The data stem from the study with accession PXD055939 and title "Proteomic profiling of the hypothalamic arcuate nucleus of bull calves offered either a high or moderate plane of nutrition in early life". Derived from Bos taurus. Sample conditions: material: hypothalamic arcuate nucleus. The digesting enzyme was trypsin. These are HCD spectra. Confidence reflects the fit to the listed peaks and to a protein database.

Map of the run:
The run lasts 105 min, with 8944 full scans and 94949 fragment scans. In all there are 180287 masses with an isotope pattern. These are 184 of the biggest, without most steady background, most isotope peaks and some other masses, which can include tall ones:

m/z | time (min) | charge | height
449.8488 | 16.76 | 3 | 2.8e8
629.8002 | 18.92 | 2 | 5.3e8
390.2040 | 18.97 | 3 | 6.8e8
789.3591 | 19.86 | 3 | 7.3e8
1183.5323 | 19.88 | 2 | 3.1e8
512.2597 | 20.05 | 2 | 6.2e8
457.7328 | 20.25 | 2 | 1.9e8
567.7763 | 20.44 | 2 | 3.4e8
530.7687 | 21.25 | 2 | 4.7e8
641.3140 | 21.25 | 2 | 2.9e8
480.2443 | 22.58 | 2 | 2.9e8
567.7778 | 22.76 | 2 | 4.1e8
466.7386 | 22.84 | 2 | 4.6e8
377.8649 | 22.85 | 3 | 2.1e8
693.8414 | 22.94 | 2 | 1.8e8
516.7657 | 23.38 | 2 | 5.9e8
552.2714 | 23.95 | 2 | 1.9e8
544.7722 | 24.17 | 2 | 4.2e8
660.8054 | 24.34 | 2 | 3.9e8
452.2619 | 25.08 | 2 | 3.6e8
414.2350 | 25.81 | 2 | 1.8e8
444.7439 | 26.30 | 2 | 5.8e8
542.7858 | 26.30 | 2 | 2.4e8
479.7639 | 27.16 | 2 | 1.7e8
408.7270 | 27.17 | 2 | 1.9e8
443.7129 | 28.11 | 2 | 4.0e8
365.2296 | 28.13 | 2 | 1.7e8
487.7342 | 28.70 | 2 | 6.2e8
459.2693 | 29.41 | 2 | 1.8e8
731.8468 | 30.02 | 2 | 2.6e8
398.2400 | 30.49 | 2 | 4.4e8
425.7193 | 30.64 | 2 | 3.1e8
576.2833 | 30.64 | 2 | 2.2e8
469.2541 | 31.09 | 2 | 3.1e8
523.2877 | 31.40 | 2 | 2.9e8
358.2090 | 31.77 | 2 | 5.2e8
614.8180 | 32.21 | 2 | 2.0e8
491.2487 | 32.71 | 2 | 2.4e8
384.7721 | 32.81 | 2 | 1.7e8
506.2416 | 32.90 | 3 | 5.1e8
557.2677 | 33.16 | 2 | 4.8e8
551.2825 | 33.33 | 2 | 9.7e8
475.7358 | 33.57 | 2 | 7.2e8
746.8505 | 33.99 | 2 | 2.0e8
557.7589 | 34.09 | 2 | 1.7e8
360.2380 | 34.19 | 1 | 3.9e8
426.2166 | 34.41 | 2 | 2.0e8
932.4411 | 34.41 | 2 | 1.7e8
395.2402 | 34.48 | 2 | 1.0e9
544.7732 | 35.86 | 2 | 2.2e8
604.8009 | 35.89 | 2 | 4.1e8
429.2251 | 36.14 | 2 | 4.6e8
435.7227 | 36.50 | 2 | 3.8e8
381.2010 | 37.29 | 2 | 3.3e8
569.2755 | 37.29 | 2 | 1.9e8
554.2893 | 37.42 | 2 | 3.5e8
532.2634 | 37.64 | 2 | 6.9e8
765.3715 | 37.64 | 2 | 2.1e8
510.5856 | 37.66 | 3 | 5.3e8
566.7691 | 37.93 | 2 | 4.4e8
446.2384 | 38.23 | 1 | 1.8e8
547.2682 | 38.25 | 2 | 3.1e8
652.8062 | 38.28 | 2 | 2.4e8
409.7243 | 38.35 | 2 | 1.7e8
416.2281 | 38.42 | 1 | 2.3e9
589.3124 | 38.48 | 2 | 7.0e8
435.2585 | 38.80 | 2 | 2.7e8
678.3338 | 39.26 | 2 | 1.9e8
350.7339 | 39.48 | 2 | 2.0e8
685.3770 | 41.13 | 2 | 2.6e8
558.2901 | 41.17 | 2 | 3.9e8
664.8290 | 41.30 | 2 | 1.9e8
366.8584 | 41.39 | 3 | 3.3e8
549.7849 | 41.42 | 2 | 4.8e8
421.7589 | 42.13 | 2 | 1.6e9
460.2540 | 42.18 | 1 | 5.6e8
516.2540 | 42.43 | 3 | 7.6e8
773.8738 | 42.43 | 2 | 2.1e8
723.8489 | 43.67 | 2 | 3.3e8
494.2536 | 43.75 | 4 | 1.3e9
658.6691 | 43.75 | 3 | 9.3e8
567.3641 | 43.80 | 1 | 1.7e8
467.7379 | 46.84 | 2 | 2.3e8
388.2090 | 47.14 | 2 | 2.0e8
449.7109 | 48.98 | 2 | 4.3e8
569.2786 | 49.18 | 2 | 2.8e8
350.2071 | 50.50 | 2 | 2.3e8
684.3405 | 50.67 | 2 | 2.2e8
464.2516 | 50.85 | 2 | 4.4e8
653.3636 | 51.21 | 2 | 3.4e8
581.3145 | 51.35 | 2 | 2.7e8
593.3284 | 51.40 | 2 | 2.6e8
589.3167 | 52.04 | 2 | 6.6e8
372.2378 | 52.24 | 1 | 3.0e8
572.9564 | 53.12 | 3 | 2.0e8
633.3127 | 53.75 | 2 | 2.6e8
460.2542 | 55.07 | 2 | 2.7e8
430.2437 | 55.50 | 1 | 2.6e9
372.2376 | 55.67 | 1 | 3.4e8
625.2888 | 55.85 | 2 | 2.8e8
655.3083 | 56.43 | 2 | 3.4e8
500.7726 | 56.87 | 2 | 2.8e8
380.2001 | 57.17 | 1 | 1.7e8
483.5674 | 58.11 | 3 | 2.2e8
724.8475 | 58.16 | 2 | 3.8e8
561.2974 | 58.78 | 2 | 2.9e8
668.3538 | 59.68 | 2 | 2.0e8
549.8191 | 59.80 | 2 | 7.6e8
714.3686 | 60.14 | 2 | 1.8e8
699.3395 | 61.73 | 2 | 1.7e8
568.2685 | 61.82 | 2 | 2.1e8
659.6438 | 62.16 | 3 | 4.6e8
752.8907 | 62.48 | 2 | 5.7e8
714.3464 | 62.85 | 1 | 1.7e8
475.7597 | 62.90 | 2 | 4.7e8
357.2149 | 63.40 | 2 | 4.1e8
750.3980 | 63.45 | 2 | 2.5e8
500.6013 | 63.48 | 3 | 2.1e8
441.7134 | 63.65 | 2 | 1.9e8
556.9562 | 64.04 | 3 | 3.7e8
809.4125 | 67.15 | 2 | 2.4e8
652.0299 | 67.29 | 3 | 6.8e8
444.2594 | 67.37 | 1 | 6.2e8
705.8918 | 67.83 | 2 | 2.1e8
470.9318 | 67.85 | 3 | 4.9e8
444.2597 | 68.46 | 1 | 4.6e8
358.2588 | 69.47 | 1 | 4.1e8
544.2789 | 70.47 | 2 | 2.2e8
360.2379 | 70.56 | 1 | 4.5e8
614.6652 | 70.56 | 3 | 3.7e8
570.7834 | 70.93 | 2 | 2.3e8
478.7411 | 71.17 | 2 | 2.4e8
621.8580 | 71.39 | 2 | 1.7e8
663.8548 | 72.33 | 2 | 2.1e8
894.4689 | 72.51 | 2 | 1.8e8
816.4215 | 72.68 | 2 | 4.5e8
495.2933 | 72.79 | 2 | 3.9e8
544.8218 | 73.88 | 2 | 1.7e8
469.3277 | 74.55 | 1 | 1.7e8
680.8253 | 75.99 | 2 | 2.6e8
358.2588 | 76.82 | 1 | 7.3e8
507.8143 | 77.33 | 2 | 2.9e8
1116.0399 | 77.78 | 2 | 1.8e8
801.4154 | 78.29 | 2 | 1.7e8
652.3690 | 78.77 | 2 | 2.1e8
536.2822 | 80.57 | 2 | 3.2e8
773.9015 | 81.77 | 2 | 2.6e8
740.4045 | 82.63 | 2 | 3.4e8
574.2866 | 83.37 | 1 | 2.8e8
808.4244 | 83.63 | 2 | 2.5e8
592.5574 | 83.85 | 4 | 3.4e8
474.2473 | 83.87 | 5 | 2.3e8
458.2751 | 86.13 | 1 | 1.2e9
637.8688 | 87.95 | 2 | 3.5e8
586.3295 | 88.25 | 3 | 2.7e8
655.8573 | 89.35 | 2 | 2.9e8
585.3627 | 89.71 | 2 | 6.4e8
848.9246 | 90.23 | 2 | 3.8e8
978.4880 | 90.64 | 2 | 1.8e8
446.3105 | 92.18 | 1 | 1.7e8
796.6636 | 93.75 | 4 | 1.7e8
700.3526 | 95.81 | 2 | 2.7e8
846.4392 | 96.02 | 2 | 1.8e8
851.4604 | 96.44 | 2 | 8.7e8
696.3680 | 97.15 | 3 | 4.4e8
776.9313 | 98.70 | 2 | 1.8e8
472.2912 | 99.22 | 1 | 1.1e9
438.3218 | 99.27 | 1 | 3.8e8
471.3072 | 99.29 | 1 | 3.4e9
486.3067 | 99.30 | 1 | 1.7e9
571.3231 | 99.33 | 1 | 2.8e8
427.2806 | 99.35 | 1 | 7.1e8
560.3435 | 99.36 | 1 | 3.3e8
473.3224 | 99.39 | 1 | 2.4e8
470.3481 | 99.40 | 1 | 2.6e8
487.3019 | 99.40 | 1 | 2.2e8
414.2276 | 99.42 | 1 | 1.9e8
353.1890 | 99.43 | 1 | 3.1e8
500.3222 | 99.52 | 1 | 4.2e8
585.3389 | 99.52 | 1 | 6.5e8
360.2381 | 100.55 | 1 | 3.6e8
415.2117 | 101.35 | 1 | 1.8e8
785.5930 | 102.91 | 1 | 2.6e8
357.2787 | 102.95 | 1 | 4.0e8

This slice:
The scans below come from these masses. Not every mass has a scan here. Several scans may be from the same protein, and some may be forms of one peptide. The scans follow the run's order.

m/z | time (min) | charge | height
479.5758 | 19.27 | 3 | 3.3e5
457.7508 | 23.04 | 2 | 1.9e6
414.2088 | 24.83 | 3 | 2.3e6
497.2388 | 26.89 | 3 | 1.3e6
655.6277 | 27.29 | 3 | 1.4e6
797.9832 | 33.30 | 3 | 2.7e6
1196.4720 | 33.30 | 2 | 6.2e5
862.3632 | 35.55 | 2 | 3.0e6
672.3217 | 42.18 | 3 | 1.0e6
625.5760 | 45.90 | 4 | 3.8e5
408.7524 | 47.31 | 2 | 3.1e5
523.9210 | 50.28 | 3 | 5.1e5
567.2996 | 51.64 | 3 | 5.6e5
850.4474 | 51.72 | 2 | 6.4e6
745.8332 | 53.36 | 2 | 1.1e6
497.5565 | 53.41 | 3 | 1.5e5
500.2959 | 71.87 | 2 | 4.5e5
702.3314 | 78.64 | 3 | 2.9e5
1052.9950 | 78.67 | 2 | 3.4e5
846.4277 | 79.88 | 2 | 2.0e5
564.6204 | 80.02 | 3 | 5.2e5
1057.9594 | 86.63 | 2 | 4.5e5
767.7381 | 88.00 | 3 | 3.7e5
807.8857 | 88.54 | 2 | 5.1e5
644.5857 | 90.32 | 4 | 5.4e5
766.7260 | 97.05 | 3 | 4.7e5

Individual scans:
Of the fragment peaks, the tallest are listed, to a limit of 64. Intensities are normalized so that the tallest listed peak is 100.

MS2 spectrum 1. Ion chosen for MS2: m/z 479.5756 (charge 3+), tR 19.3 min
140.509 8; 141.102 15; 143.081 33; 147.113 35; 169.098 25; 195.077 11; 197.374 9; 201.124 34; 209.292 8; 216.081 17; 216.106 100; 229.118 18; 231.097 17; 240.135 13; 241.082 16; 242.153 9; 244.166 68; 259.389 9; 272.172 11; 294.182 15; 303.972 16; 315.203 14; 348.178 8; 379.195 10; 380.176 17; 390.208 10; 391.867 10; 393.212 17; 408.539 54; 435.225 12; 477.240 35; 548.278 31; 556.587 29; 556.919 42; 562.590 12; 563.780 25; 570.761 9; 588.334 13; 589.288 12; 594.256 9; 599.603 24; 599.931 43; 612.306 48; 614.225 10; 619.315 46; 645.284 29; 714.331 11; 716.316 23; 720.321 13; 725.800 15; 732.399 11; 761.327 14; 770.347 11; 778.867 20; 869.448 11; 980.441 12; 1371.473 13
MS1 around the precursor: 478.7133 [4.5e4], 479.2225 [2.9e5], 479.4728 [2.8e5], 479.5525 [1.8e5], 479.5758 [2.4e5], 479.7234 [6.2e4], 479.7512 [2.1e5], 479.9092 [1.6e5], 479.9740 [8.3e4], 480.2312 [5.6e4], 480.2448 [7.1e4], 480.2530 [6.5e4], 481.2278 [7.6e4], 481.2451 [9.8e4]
Top hit: AAAPAGEPDRADAPK
ID confidence: 99%
Source protein: Voltage-dependent N-type calcium channel subunit alpha (CACNA1B, A0A3Q1MRE0)
Labelled peaks: {"y1": 147.113, "y2": 244.166, "y3": 315.203, "y8": 869.448, "y8 2+": 435.225, "y11 2+": 563.780, "y12 2+": 612.306, "y12 3+": 408.539, "b2": 143.081, "int(AAP)": 240.135}

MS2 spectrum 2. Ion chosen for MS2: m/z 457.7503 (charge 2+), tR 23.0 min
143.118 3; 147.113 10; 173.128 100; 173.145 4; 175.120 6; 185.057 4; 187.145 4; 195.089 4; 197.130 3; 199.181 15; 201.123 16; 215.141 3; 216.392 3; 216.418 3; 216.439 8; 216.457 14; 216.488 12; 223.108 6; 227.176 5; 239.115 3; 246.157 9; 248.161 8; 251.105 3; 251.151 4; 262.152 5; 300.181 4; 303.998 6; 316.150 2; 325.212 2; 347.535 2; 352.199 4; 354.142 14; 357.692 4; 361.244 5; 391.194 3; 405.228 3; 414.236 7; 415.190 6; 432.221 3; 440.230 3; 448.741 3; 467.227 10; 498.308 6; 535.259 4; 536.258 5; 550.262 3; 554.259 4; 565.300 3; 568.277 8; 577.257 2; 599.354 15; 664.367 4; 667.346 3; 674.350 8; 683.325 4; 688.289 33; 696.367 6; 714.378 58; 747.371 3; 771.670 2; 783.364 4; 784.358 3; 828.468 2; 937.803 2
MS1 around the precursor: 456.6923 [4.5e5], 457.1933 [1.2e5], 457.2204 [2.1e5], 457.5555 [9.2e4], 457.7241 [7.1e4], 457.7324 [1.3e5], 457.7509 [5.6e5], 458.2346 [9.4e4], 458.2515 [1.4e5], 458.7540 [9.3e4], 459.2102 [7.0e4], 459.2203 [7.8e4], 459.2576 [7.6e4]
Top hit: SLDTHITK
ID confidence: 99%
Source protein: Tubulin tyrosine ligase like 12 (TTLL12, Q08E58)
Labelled peaks: {"y1": 147.113, "y2": 248.161, "y3": 361.244, "y4": 498.308, "y5": 599.354, "y5 2+": 300.181, "y6": 714.378, "y6 2+": 357.692, "y7 2+": 414.236, "b2": 201.123, "b3": 316.150, "b5": 554.259, "b6": 667.346, "y6-H2O": 696.367, "y7-H2O 2+": 405.228, "a2": 173.128, "parent-H2O 2+": 448.741, "int(IT-CO)": 187.145, "int(IT-H2O)": 197.130, "int(IT)": 215.141, "int(TH)": 239.115, "int(HI)": 251.151, "int(THI)": 352.199, "int(DTH)": 354.142, "int(LDTH)": 467.227}

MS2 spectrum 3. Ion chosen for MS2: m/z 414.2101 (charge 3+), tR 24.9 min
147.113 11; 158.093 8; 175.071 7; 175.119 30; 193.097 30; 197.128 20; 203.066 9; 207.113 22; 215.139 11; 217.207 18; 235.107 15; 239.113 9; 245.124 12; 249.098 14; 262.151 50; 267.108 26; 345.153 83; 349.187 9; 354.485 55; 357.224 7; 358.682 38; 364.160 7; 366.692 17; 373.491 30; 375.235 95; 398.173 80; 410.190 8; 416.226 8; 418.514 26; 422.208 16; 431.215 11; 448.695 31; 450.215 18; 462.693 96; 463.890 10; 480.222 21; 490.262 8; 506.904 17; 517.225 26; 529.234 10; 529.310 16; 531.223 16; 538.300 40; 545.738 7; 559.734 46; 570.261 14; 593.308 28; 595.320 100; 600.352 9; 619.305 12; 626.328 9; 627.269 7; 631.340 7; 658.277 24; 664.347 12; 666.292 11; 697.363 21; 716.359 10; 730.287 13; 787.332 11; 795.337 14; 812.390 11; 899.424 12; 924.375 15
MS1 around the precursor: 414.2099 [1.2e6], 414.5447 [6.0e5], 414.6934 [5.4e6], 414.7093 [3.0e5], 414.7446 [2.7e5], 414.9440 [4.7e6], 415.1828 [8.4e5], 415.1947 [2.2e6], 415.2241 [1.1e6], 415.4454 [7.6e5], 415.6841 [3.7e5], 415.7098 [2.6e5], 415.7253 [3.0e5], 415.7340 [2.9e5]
Top hit: ELVSDAN(+0.98)QHVK
ID confidence: 55%
Next best: ELVSDANQ(+0.98)HVK (15%)
Localization is not certain.
Source protein: Serine/threonine-protein phosphatase 2A 65 kDa regulatory subunit A alpha isoform (PPP2R1A, Q32PI5), if the peptide is right
Labelled peaks for the first candidate: {"y1": 147.113, "y5": 626.328, "y6": 697.363, "y6 2+": 349.187, "y7": 812.390, "y8": 899.424, "y8 2+": 450.215, "a2": 215.139}

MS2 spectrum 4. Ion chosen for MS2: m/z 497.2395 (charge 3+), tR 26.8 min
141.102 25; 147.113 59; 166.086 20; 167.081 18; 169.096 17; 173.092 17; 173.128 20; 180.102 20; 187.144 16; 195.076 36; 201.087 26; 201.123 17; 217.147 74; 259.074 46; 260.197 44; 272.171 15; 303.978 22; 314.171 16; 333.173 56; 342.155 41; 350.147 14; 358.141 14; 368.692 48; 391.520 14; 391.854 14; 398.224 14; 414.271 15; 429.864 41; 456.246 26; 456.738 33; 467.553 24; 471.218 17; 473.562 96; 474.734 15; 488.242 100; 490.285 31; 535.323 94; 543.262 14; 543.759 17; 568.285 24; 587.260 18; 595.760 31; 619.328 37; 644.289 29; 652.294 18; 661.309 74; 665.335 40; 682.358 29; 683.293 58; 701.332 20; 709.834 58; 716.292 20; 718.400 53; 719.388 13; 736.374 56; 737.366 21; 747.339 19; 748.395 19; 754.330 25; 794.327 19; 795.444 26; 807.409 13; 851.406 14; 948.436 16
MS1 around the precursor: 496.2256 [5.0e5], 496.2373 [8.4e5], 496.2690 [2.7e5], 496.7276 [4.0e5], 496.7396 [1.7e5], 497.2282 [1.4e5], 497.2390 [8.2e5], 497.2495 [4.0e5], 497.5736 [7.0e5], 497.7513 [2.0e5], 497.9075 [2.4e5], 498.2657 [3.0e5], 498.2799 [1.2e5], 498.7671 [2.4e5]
Top hit: APARPAGDAPDHSDL
ID confidence: 90%
Source protein: Selenoprotein M (SELENOM, E1BKK9)
Labelled peaks: {"y4": 471.218, "y6": 683.293, "y6 2+": 342.155, "y7": 754.330, "y13 2+": 661.309, "y14 2+": 709.834, "y14 3+": 473.562, "b2": 169.096, "b8": 736.374, "b8 2+": 368.692, "b9": 807.409, "y13-H2O 2+": 652.294, "y14-NH3 2+": 701.332, "a2": 141.102, "int(PDH)": 350.147}

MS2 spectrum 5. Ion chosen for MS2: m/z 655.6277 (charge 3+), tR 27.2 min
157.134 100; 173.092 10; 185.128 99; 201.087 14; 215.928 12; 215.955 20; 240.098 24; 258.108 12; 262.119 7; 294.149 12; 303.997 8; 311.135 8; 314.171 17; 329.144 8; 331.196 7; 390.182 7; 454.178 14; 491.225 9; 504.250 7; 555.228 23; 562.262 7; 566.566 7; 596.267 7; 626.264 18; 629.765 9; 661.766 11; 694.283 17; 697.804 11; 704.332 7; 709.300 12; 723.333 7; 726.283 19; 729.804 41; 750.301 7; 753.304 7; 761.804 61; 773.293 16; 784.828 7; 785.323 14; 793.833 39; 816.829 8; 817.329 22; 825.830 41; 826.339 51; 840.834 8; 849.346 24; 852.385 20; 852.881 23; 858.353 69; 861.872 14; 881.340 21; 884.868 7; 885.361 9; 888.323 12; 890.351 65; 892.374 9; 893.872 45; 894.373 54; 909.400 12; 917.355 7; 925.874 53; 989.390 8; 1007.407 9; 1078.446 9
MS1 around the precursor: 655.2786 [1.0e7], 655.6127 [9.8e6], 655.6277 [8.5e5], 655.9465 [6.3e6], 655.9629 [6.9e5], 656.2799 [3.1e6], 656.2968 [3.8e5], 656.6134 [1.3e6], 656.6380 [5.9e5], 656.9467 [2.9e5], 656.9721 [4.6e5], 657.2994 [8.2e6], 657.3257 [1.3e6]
Top hit: FNEEERAQQEAENSQR
ID confidence: 90%
Source protein: Tubulin-folding cofactor B (TBCB, Q5E951)
Labelled peaks: {"y4": 504.250, "y6": 704.332, "y12 2+": 723.333, "y14 2+": 852.385, "y15 2+": 909.400, "b2": 262.119, "y14 2+ iso1": 852.881}
Further peaks fit a co-eluting peptide: LAEQAERYDDM(+15.99)ATC(+57.02)M(+15.99)K (3+, m/z 655.28): b2 185.128, y2 294.149, b3 314.171, y3 454.178, y4 555.228, y5 626.264, y6 773.293, y7 888.323

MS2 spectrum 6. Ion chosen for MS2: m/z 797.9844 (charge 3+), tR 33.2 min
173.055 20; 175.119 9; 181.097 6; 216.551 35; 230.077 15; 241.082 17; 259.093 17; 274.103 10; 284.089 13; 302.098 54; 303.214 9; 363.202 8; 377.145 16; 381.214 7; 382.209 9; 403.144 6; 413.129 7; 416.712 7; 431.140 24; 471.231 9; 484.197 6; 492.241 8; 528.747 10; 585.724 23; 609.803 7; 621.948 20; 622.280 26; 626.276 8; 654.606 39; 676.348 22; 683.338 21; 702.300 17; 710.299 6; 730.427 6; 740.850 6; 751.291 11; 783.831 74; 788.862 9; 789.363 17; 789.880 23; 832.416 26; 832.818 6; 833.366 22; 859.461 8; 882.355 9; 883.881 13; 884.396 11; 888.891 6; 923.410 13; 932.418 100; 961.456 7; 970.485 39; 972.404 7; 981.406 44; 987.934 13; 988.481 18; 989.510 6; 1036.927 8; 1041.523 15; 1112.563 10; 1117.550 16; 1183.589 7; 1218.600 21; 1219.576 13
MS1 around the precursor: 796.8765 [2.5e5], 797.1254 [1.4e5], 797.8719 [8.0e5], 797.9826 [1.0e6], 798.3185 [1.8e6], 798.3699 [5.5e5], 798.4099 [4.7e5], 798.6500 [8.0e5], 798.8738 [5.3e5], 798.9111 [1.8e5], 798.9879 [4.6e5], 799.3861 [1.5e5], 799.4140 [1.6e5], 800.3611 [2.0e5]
Top hit: DGEEPTVYS(+79.97)DEEEPKDESTR
ID confidence: 95%
Source protein: a variant or close relative of Membrane-associated progesterone receptor component 1 (PGRMC1, Q17QC0)
Labelled peaks: {"y1": 175.119, "y3": 363.202, "y4": 492.241, "y7": 832.416, "y7 2+": 416.712, "y8": 961.456, "y12 2+": 751.291, "y13 2+": 832.818, "y14 2+": 882.355, "y16 2+": 981.406, "b2": 173.055, "b3": 302.098, "b4": 431.140, "y12-H3PO4 2+": 702.300, "y13-H3PO4 2+": 783.831, "y14-H3PO4 2+": 833.366, "y15-H3PO4 2+": 883.881, "y16-H3PO4 2+": 932.418, "y16-H2O 2+": 972.404, "y17-H2O 2+": 1036.927, "b3-H2O": 284.089, "b4-H2O": 413.129, "b7-H2O": 710.299, "a3": 274.103, "a4": 403.144, "int(EE-H2O)": 241.082, "int(EE)": 259.093}

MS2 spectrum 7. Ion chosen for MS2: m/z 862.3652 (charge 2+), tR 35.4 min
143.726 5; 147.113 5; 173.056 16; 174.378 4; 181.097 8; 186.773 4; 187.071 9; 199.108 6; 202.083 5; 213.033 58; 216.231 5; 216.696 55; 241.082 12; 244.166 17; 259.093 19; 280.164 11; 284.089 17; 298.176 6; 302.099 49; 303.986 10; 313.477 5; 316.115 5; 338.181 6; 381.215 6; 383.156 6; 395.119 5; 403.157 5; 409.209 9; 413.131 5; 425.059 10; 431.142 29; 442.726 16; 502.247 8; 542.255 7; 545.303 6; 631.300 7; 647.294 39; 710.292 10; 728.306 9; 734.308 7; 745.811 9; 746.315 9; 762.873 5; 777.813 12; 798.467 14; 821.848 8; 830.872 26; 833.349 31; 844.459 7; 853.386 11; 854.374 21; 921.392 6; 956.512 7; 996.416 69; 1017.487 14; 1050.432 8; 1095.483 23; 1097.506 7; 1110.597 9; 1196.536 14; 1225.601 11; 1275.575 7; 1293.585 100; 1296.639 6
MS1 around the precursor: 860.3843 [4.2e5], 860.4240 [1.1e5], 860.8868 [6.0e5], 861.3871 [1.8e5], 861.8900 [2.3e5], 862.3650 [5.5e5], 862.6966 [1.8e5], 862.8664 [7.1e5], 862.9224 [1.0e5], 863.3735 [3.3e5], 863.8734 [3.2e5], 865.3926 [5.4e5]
Against scan 6, the neutral mass is about 668.22 Da lighter. The peaks in common include that scan's b2, b3 and b4. Moved by the same mass, divided by the ion's charge: that scan's y16 2+ to 647.294 (y11 2+ here).
Top hit: DGEEPTVYSDEEEPK
ID confidence: 99%
Source protein: a variant or close relative of Membrane-associated progesterone receptor component 1 (PGRMC1, Q17QC0)
Labelled peaks: {"y1": 147.113, "y2": 244.166, "y4": 502.247, "y5": 631.300, "y6": 746.315, "y7": 833.349, "y8": 996.416, "y9": 1095.483, "y10": 1196.536, "y11": 1293.585, "y11 2+": 647.294, "b2": 173.056, "b3": 302.099, "b4": 431.142, "b7": 728.306, "y11-H2O": 1275.575, "b3-H2O": 284.089, "b4-H2O": 413.131, "b7-H2O": 710.292, "int(PT-H2O)": 181.097, "int(GE)": 187.071, "int(PT)": 199.108, "int(EE-H2O)": 241.082, "int(EE)": 259.093, "int(PTV-H2O)": 280.164, "int(PTV)": 298.176, "int(GEE)": 316.115}

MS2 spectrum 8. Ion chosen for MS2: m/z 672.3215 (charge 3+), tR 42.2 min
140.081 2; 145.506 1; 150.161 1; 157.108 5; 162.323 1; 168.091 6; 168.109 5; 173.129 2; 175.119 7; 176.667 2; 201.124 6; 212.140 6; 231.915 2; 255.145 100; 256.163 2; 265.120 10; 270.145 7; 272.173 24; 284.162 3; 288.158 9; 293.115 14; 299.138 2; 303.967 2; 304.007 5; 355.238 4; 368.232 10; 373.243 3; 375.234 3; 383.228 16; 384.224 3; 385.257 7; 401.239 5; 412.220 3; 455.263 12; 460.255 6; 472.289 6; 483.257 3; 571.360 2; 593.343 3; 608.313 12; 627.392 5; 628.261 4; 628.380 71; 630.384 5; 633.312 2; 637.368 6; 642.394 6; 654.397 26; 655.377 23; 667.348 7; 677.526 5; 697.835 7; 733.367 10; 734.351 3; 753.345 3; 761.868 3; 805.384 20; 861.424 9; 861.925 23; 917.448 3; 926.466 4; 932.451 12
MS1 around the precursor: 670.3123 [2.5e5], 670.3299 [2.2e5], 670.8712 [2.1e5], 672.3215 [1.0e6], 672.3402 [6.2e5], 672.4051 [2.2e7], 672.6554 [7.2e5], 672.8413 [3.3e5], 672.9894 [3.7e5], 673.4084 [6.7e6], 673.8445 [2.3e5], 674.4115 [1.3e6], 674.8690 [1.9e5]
Top hit: YEISQEAYEQRQDSIR
ID confidence: 90%
Source protein: Tubulin-folding cofactor B (TBCB, Q5E951)
Labelled peaks: {"y1": 175.119, "y3": 375.234, "y10 2+": 633.312, "y11 2+": 697.835, "y12 2+": 761.868, "y13 2+": 805.384, "y14 2+": 861.925, "b2": 293.115, "y1-H2O": 157.108, "y12-NH3 2+": 753.345, "y15-H2O 2+": 917.448, "a2": 265.120}

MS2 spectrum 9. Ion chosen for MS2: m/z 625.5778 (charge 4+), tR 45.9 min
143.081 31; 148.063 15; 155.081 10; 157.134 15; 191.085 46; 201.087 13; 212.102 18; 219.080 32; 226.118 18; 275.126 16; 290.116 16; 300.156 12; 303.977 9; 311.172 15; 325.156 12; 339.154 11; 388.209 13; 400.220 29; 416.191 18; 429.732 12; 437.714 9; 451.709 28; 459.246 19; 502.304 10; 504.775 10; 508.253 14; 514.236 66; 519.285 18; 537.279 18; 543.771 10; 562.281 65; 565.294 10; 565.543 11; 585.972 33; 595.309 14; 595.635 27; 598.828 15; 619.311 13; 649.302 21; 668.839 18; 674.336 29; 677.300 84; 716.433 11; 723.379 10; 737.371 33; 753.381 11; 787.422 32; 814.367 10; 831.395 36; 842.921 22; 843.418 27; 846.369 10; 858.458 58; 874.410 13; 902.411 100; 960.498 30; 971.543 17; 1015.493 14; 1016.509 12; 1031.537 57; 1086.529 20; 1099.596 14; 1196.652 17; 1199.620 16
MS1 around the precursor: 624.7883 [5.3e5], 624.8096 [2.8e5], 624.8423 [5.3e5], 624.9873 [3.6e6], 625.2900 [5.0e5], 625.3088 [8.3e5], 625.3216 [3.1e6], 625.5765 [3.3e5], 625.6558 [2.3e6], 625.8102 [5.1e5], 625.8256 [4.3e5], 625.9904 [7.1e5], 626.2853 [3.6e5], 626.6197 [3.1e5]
Top hit: GLNATSVELQEGQEALAPALHGHR with an M+1 precursor
ID confidence: 55%
Source protein: Prominin 2 (PROM2, E1BM92), if the peptide is right
Labelled peaks: {"y7": 787.422, "y8": 858.458, "y8 2+": 429.732, "y9": 971.543, "y17 3+": 619.311}

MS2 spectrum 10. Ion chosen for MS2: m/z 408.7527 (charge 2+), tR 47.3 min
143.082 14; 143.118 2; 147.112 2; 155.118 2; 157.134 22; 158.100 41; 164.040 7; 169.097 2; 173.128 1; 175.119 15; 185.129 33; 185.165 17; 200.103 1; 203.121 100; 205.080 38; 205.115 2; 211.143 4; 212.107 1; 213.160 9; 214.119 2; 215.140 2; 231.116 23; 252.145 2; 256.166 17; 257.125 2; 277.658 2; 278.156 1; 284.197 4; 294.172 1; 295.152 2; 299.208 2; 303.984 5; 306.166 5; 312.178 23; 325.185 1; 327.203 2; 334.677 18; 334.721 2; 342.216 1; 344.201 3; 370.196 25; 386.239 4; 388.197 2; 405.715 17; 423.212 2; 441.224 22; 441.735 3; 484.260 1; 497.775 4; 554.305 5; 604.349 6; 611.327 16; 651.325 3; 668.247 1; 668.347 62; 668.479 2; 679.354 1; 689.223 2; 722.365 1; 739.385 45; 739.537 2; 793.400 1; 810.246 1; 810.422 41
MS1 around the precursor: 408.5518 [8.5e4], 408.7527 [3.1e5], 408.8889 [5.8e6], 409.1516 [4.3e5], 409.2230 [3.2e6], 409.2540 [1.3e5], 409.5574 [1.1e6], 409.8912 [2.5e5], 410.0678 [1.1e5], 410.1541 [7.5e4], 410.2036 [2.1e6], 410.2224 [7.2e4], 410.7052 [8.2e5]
Top hit: LVFAPAAK
ID confidence: 85%
Source protein: Prominin 2 (PROM2, E1BM92)
Labelled peaks: {"y1": 147.112, "y4": 386.239, "y6": 604.349, "b2": 213.160, "b3-H2O": 342.216, "a2": 185.165}
Further peaks fit a co-eluting peptide: MVLAAAGGLEHR (3+, m/z 408.89): y1 175.119, b2 231.116, y2 312.178, b3 344.201, y4 554.305, y5 611.327, y6 668.347, y7 739.385, y8 810.422

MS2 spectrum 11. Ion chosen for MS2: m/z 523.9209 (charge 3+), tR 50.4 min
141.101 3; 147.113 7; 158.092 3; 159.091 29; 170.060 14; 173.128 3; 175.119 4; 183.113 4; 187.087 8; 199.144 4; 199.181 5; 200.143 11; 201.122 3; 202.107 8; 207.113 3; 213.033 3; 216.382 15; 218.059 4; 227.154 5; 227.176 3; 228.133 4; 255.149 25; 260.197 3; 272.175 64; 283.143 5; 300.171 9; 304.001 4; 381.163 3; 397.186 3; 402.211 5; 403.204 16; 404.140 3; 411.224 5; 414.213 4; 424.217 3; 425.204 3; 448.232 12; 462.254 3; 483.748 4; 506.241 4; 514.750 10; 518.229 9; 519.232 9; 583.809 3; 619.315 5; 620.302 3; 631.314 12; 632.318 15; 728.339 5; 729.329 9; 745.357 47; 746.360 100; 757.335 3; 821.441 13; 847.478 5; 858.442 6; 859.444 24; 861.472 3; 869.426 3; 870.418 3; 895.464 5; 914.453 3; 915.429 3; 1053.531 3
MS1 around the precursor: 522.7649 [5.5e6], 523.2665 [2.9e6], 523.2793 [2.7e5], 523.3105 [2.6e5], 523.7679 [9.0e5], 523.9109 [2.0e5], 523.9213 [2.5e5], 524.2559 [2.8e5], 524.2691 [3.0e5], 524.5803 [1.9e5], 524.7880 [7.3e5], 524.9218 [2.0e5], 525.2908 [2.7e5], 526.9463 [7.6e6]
Top hit: C(+57.02)GWLSAPQAHVSEK
ID confidence: 90%
Source protein: 1,4-alpha-glucan-branching enzyme (GBE1, A0A3Q1MPG8)
Labelled peaks: {"y1": 147.113, "y4": 462.254, "y8": 895.464, "y8 2+": 448.232, "y9 2+": 483.748, "y10": 1053.531, "y11 2+": 583.809, "b2": 218.059, "b3": 404.140, "immonium W": 159.091}
Further peaks fit a co-eluting peptide: WINLDNNR (2+, m/z 522.77): y1 175.119, b2 300.171, y3 403.204, b3 414.213, y4 518.229, y5 631.314, y6 745.357, y7 858.442

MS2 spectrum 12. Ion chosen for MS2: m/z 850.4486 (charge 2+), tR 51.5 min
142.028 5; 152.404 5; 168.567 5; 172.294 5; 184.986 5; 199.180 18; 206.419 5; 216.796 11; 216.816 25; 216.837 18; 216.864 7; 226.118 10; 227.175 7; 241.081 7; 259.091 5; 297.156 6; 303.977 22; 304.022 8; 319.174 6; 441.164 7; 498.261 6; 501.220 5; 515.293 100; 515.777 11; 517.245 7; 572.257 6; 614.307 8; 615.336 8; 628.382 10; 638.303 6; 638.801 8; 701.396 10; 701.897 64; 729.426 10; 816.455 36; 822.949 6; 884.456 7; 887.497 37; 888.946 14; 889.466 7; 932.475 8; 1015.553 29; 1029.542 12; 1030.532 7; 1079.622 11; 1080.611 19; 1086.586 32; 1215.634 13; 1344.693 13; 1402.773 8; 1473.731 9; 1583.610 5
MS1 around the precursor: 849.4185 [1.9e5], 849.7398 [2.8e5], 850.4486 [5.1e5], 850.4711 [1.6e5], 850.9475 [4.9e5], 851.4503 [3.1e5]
Top hit: LIEEEAQASTIPVGSR
ID confidence: 99%
Source protein: Tubulin-folding cofactor B (TBCB, Q5E951)
Labelled peaks: {"y3": 319.174, "y5": 515.293, "y6": 628.382, "y7": 729.426, "y8": 816.455, "y9": 887.497, "y10": 1015.553, "y11": 1086.586, "y12": 1215.634, "y13": 1344.693, "y14": 1473.731, "b2": 227.175, "b5": 614.307, "y5-NH3": 498.261, "a2": 199.180, "int(EE-H2O)": 241.081, "int(EE)": 259.091, "int(IEEE)": 501.220}

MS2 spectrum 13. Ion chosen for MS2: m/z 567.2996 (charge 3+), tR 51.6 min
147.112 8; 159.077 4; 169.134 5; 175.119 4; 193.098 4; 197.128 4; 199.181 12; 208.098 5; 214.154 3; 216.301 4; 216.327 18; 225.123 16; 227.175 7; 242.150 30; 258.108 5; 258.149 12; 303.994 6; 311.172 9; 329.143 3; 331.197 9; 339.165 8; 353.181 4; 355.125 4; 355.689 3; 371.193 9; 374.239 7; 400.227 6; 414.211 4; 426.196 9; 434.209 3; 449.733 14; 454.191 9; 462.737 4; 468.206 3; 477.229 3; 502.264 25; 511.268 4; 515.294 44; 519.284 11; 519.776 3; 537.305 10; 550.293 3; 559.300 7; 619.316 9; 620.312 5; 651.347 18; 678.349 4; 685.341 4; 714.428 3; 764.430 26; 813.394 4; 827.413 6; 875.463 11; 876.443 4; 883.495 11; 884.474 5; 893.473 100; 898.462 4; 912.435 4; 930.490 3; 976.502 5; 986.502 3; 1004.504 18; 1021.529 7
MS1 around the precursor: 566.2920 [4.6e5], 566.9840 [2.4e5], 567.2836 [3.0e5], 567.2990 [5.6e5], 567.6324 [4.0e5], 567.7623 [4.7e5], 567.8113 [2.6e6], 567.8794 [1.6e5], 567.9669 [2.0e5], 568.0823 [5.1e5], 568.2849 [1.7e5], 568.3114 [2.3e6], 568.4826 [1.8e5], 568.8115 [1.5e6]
Top hit: LIEEEAQASTIPVGSR
ID confidence: 90%
Source protein: Tubulin-folding cofactor B (TBCB, Q5E951)
Labelled peaks: {"y1": 175.119, "y5": 515.294, "y5 2+": 258.149, "b2": 227.175, "b6": 685.341, "b7": 813.394, "y4-H2O": 400.227, "a2": 199.181}
Further peaks fit a co-eluting peptide: LQELNYNLK (2+, m/z 567.81): y1 147.112, b2 242.150, b3 371.193, y3 374.239, y4 537.305, y5 651.347, y6 764.430, y7 893.473, y8 1021.529

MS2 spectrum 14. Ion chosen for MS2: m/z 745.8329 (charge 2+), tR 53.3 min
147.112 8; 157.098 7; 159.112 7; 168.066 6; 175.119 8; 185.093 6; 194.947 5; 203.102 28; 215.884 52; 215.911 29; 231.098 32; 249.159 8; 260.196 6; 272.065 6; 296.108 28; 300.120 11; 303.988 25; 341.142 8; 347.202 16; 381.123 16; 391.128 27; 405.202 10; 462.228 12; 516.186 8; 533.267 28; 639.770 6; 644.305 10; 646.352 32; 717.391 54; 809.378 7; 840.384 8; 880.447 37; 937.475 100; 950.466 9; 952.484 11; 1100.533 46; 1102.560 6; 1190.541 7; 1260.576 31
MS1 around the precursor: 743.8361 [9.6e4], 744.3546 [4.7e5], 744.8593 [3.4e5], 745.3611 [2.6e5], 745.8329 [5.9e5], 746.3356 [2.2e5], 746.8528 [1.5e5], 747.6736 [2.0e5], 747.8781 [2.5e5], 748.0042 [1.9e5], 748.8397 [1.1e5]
Top hit: TEC(+57.02)YGYALADATR
ID confidence: 99%
Source protein: Serine/threonine-protein phosphatase (PPP5C, F1N719)
Labelled peaks: {"y1": 175.119, "y3": 347.202, "y4": 462.228, "y5": 533.267, "y6": 646.352, "y7": 717.391, "y8": 880.447, "y9": 937.475, "y10": 1100.533, "y11": 1260.576, "b2": 231.098, "b3": 391.128, "a2": 203.102, "int(C(+57.02)YG)": 381.123}

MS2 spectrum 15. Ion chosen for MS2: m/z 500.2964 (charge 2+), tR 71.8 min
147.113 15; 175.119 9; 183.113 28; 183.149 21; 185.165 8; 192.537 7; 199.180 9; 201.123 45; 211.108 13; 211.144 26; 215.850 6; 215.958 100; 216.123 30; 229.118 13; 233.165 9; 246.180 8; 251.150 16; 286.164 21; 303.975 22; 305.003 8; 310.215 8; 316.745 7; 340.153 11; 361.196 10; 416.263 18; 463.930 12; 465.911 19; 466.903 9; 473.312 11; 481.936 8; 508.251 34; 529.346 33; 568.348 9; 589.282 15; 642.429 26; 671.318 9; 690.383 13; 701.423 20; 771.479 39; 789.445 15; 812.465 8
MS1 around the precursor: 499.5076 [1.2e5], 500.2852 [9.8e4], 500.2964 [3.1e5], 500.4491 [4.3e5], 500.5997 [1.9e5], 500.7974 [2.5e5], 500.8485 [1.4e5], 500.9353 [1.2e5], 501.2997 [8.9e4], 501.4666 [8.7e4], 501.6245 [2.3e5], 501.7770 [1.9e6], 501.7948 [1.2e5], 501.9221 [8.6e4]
Top hit: EVELLQLR
ID confidence: 90%
Source protein: 5-azacytidine-induced protein 2 (AZI2, Q3SYW5)
Labelled peaks: {"y1": 175.119, "y3": 416.263, "y4": 529.346, "y5": 642.429, "y6": 771.479, "b2": 229.118, "b2-H2O": 211.108, "b3-H2O": 340.153, "a2": 201.123}
Further peaks fit a co-eluting peptide: HLQEYQDLLNVK (3+, m/z 500.60): y1 147.113, y2 246.180, b2 251.150, y4 473.312, b4 508.251, b5 671.318, y6 701.423

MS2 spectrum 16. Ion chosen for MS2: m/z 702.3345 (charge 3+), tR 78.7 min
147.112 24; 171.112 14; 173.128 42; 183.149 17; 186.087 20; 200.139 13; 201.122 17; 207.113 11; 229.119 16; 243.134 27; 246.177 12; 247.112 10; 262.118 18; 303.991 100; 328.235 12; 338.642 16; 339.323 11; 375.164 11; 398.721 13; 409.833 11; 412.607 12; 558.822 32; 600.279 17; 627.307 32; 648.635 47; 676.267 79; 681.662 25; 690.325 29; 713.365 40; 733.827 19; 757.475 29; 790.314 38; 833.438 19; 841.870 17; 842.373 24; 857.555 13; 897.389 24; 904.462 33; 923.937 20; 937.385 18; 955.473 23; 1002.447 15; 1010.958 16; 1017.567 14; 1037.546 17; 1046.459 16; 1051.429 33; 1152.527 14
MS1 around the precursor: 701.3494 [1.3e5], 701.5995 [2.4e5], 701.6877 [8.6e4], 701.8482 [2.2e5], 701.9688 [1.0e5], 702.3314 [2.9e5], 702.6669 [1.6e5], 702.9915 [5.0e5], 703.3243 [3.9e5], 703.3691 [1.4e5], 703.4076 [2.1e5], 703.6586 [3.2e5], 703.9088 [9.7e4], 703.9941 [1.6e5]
Top hit: VM(+15.99)QPQILEVNFNPDC(+57.02)ER
ID confidence: 99%
Source protein: Tubulin tyrosine ligase like 12 (TTLL12, Q08E58)
Labelled peaks: {"y5": 676.267, "y5 2+": 338.642, "y6": 790.314, "y7": 937.385, "y8": 1051.429, "b2": 247.112, "b3": 375.164, "b5": 600.279, "b6": 713.365, "b8": 955.473, "b9-NH3": 1037.546}

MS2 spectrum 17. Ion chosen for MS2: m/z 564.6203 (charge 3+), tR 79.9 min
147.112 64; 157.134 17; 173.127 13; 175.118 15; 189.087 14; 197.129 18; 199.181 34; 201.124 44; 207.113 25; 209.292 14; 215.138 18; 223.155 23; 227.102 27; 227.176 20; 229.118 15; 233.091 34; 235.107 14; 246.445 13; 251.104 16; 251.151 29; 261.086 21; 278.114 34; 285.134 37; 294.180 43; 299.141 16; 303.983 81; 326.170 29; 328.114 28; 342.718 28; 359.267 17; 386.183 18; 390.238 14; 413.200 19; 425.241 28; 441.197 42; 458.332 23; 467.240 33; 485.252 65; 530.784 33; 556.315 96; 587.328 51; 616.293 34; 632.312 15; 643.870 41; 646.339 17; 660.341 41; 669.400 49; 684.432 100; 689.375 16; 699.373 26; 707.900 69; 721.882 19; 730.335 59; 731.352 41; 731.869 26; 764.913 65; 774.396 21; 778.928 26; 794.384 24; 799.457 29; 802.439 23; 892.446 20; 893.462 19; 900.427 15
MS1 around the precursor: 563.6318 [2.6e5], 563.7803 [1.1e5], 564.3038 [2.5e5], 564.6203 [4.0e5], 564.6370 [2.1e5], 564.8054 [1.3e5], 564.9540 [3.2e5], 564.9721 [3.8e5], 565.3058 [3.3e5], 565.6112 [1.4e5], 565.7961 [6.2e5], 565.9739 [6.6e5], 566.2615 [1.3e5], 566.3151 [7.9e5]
Top hit: HFTVMNYDPEVVLK
ID confidence: 99%
Source protein: Tubulin tyrosine ligase like 12 (TTLL12, Q08E58)
Labelled peaks: {"y1": 147.112, "y3": 359.267, "y4": 458.332, "y6": 684.432, "y6 2+": 342.718, "y7": 799.457, "b2": 285.134, "b3": 386.183, "b4": 485.252, "b5": 616.293, "b6": 730.335, "b4-H2O": 467.240, "int(PEV)": 326.170, "int(PEVV)": 425.241, "int(DPEV)": 441.197}

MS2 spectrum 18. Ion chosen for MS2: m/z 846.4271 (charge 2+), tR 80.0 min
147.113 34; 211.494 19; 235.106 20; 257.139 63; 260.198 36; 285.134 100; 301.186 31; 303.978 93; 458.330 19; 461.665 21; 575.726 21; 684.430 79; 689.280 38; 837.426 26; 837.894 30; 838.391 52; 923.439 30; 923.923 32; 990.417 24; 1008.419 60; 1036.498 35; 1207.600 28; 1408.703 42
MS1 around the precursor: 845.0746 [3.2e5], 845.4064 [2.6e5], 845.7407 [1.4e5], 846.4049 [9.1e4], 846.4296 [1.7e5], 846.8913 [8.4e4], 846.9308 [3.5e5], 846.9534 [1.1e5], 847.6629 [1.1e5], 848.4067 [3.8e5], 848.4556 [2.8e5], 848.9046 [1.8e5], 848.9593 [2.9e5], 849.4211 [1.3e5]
Same neutral mass as scan 17, at another charge and at about the same time. Recurring here: scan 17's b2, y1, y4 and y6.
Top hit: HFTVMNYDPEVVLK
ID confidence: 90%
Source protein: Tubulin tyrosine ligase like 12 (TTLL12, Q08E58)
Labelled peaks: {"y1": 147.113, "y2": 260.198, "y4": 458.330, "y6": 684.430, "y10": 1207.600, "b2": 285.134, "b8": 1008.419, "b8-H2O": 990.417, "a2": 257.139, "parent-H2O 2+": 837.426}

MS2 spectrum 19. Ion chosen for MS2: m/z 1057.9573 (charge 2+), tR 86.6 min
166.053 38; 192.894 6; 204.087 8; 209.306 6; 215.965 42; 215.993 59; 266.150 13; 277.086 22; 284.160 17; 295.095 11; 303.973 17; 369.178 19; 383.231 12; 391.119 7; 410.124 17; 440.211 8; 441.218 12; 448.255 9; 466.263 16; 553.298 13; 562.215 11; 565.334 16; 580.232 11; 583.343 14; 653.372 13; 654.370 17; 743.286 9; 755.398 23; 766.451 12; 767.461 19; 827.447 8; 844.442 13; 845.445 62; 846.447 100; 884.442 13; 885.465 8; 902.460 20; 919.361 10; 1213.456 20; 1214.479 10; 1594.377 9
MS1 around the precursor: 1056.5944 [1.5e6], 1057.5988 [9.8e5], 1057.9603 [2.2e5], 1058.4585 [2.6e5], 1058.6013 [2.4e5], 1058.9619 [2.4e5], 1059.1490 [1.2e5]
Top hit: PSVVTVGDFPEEDYGLDEM(+15.99)
ID confidence: 99%
Source protein: Tubulin-folding cofactor B (TBCB, Q5E951)
Labelled peaks: {"y1": 166.053, "y2": 295.095, "y3": 410.124, "y5": 580.232, "y6": 743.286, "y10": 1213.456, "b3": 284.160, "b4": 383.231, "b6": 583.343, "b8": 755.398, "b9": 902.460, "y2-H2O": 277.086, "y5-H2O": 562.215, "b3-H2O": 266.150, "b5-H2O": 466.263, "b6-H2O": 565.334, "b9-H2O": 884.442}

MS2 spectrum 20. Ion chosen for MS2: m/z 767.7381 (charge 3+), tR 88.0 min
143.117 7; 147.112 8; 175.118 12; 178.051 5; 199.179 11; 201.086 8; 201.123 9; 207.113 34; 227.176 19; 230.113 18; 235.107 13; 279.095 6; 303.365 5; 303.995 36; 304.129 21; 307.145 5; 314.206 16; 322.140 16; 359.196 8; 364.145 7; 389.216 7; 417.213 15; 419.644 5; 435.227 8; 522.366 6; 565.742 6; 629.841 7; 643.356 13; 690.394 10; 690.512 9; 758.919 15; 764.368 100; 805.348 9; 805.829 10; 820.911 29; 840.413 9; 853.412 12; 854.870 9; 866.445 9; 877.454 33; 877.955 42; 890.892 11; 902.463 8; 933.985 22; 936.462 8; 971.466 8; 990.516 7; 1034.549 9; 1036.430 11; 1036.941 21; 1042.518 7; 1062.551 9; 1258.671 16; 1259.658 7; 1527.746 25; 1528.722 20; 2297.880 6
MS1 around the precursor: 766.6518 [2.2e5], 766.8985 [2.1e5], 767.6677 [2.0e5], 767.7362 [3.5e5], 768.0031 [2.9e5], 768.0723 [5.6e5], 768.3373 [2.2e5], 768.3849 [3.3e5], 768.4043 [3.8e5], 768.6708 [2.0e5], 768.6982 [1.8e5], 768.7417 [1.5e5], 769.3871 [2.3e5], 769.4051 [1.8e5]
Top hit: AYSLILLPAEEEETVGARPDK
ID confidence: 90%
Source protein: Capping protein regulator and myosin 1 linker 2 (CARMIL2, A0ABI0NVM9)
Labelled peaks: {"y1": 147.112, "y3": 359.196, "y6": 643.356, "y14": 1527.746, "y14 2+": 764.368, "y15 2+": 820.911, "y16 2+": 877.454, "y17 2+": 933.985, "b2": 235.107, "b3": 322.140, "b4": 435.227, "b3-H2O": 304.129, "b4-H2O": 417.213, "a2": 207.113, "int(LI-CO)": 199.179, "int(AE)": 201.086, "int(SL)": 201.123, "int(LI)": 227.176, "int(SLI)": 314.206, "y16 2+ iso1": 877.955}

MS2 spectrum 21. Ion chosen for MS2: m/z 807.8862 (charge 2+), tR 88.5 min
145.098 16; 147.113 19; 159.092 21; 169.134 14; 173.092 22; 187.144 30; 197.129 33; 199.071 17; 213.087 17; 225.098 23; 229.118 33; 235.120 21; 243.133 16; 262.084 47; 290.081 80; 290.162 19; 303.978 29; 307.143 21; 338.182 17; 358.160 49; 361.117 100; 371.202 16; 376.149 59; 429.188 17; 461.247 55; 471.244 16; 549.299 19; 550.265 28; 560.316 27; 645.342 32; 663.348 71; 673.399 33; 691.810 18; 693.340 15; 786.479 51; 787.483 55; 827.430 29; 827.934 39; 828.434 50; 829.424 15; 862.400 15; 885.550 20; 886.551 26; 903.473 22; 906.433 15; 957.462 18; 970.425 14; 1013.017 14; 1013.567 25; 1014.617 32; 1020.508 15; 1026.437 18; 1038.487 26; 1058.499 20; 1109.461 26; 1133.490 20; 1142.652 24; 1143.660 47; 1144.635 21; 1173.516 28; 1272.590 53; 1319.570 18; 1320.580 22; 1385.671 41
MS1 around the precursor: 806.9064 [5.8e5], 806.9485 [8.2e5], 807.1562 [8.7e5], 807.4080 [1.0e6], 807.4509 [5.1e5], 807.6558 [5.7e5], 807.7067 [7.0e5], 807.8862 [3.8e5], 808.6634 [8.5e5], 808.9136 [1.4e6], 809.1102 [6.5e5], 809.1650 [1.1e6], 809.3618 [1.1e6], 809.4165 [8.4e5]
Top hit: VPVWYIM(+15.99)DEFGSR
ID confidence: 90%
Source protein: Tubulin tyrosine ligase like 12 (TTLL12, Q08E58)
Labelled peaks: {"y8": 970.425, "y9": 1133.490, "y10": 1319.570, "b2": 197.129, "b5": 645.342, "y8-CH4SO": 906.433, "a2": 169.134, "immonium W": 159.092, "y10 iso1": 1320.580}
Further peaks fit a co-eluting peptide: LDEIEQVILVGGATR (2+, m/z 806.95): b2 229.118, b3 358.160, y5 461.247, b4 471.244, y6 560.316, y7 673.399, y8 786.479, y9 885.550, y11 1142.652

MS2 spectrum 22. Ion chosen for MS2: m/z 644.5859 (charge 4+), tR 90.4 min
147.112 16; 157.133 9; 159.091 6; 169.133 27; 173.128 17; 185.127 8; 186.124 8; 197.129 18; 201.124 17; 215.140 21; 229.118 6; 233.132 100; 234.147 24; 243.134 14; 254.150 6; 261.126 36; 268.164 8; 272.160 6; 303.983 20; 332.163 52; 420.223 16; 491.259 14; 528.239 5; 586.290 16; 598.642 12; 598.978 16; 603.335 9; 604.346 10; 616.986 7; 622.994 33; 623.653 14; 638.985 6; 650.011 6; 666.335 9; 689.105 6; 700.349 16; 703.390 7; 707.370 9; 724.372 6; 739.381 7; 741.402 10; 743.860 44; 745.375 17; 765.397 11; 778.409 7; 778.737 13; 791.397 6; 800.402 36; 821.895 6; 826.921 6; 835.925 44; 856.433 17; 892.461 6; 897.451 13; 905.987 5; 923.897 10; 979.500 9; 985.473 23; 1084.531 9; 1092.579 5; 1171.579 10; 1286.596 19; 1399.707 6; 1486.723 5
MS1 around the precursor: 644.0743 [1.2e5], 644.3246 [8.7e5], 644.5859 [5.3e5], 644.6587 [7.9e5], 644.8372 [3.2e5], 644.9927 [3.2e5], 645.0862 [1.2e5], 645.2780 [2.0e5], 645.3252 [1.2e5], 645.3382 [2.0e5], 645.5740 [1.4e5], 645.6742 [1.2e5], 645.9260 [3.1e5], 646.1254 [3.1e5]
Top hit: ELVDTAHSM(+15.99)GITVLLDVVHSHASK
ID confidence: 90%
Source protein: 1,4-alpha-glucan-branching enzyme (GBE1, A0A3Q1MPG8)
Labelled peaks: {"y1": 147.112, "y2": 234.147, "y6": 666.335, "y7": 765.397, "y9": 979.500, "y10": 1092.579, "y11 2+": 603.335, "y13 2+": 703.390, "y21 3+": 745.375, "y22 3+": 778.409, "b2": 243.134, "b16 2+": 856.433, "b22 2+": 1171.579, "a2": 215.140, "y22 3+ iso1": 778.737}
Further peaks fit a co-eluting peptide: M(+15.99)IALSIDSVEDHLAWSK (3+, m/z 644.32): b2 261.126, b3 332.163, y3 420.223, y4 491.259, y5 604.346, y6 741.402, y8 985.473, y11 1286.596, y13 1486.723

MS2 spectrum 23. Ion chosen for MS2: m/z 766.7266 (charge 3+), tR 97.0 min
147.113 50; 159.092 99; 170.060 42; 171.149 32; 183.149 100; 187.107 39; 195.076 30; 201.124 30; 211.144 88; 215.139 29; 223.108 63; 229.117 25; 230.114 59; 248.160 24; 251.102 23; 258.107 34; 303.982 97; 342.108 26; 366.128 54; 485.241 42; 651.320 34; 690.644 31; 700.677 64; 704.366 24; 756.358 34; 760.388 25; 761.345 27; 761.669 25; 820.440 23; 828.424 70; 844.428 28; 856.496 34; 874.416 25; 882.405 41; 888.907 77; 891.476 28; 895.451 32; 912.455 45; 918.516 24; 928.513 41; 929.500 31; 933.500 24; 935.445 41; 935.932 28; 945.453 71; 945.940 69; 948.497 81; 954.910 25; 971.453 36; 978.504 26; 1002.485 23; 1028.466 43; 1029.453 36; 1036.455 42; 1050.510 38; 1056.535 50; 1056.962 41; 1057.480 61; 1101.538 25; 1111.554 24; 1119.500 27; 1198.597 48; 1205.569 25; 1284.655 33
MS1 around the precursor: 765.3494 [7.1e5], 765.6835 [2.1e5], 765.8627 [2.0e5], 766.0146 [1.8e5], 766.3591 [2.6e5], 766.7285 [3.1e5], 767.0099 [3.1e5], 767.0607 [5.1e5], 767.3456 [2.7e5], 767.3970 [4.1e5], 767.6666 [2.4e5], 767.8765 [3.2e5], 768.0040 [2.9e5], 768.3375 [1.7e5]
Top hit: VVPLISDAGLQWHMTELC(+57.02)TK
ID confidence: 90%
Source protein: LETM1 domain-containing protein 1 (LETMD1, A3KN46)
Labelled peaks: {"y1": 147.113, "y2": 248.160, "y7": 882.405, "y15 2+": 888.907, "y16 2+": 945.453, "y18 2+": 1050.510, "y18 3+": 700.677, "a2": 171.149, "immonium W": 159.092}

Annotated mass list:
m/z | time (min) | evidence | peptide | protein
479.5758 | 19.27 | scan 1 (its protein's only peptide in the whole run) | AAAPAGEPDRADAPK | CACNA1B (rests on one peptide)
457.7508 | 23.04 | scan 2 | SLDTHITK | TTLL12
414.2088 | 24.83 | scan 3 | ELVSDAN(+0.98)QHVK (uncertain) | PPP2R1A, if the peptide is right
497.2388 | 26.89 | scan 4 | APARPAGDAPDHSDL | SELENOM
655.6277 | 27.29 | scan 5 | FNEEERAQQEAENSQR | TBCB
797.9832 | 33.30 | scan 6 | DGEEPTVYS(+79.97)DEEEPKDESTR | a variant or close relative of PGRMC1
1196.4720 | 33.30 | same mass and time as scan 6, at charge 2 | DGEEPTVYS(+79.97)DEEEPKDESTR | a variant or close relative of PGRMC1
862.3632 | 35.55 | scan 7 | DGEEPTVYSDEEEPK | a variant or close relative of PGRMC1
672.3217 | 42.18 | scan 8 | YEISQEAYEQRQDSIR | TBCB
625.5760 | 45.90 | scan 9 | GLNATSVELQEGQEALAPALHGHR with an M+1 precursor (uncertain) | PROM2, if the peptide is right
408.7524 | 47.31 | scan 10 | LVFAPAAK | PROM2
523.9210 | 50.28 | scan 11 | C(+57.02)GWLSAPQAHVSEK | GBE1
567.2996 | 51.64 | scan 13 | LIEEEAQASTIPVGSR | TBCB
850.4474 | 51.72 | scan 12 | LIEEEAQASTIPVGSR | TBCB
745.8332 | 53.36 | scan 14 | TEC(+57.02)YGYALADATR | PPP5C
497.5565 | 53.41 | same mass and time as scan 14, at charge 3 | TEC(+57.02)YGYALADATR | PPP5C
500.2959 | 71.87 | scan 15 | EVELLQLR | AZI2
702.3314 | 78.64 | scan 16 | VM(+15.99)QPQILEVNFNPDC(+57.02)ER | TTLL12
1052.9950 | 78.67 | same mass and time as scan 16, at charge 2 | VM(+15.99)QPQILEVNFNPDC(+57.02)ER | TTLL12
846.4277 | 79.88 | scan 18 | HFTVMNYDPEVVLK | TTLL12
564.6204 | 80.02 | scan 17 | HFTVMNYDPEVVLK | TTLL12
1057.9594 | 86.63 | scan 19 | PSVVTVGDFPEEDYGLDEM(+15.99) | TBCB
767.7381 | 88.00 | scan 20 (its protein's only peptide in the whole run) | AYSLILLPAEEEETVGARPDK | CARMIL2 (rests on one peptide)
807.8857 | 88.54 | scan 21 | VPVWYIM(+15.99)DEFGSR | TTLL12
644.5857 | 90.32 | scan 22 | ELVDTAHSM(+15.99)GITVLLDVVHSHASK | GBE1
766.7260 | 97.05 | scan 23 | VVPLISDAGLQWHMTELC(+57.02)TK | LETMD1

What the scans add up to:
- Scans 2, 16, 17, 18 and 21: 4 peptides of Tubulin tyrosine ligase like 12 (TTLL12, Q08E58). These scans cover residues 199-211, 437-444, 522-535 and 609-625 of its 655 residues.
- Scans 5, 8, 12, 13 and 19: 4 peptides of Tubulin-folding cofactor B (TBCB, Q5E951). These scans cover residues 107-122, 133-164 and 226-244 of its 244 residues.
- Scans 6 and 7: 2 peptides of Membrane-associated progesterone receptor component 1 (PGRMC1, Q17QC0) or of its close relatives.
- Scans 11 and 22: 2 peptides of 1,4-alpha-glucan-branching enzyme (GBE1, A0A3Q1MPG8). These scans cover residues 274-297 and 597-610 of its 705 residues.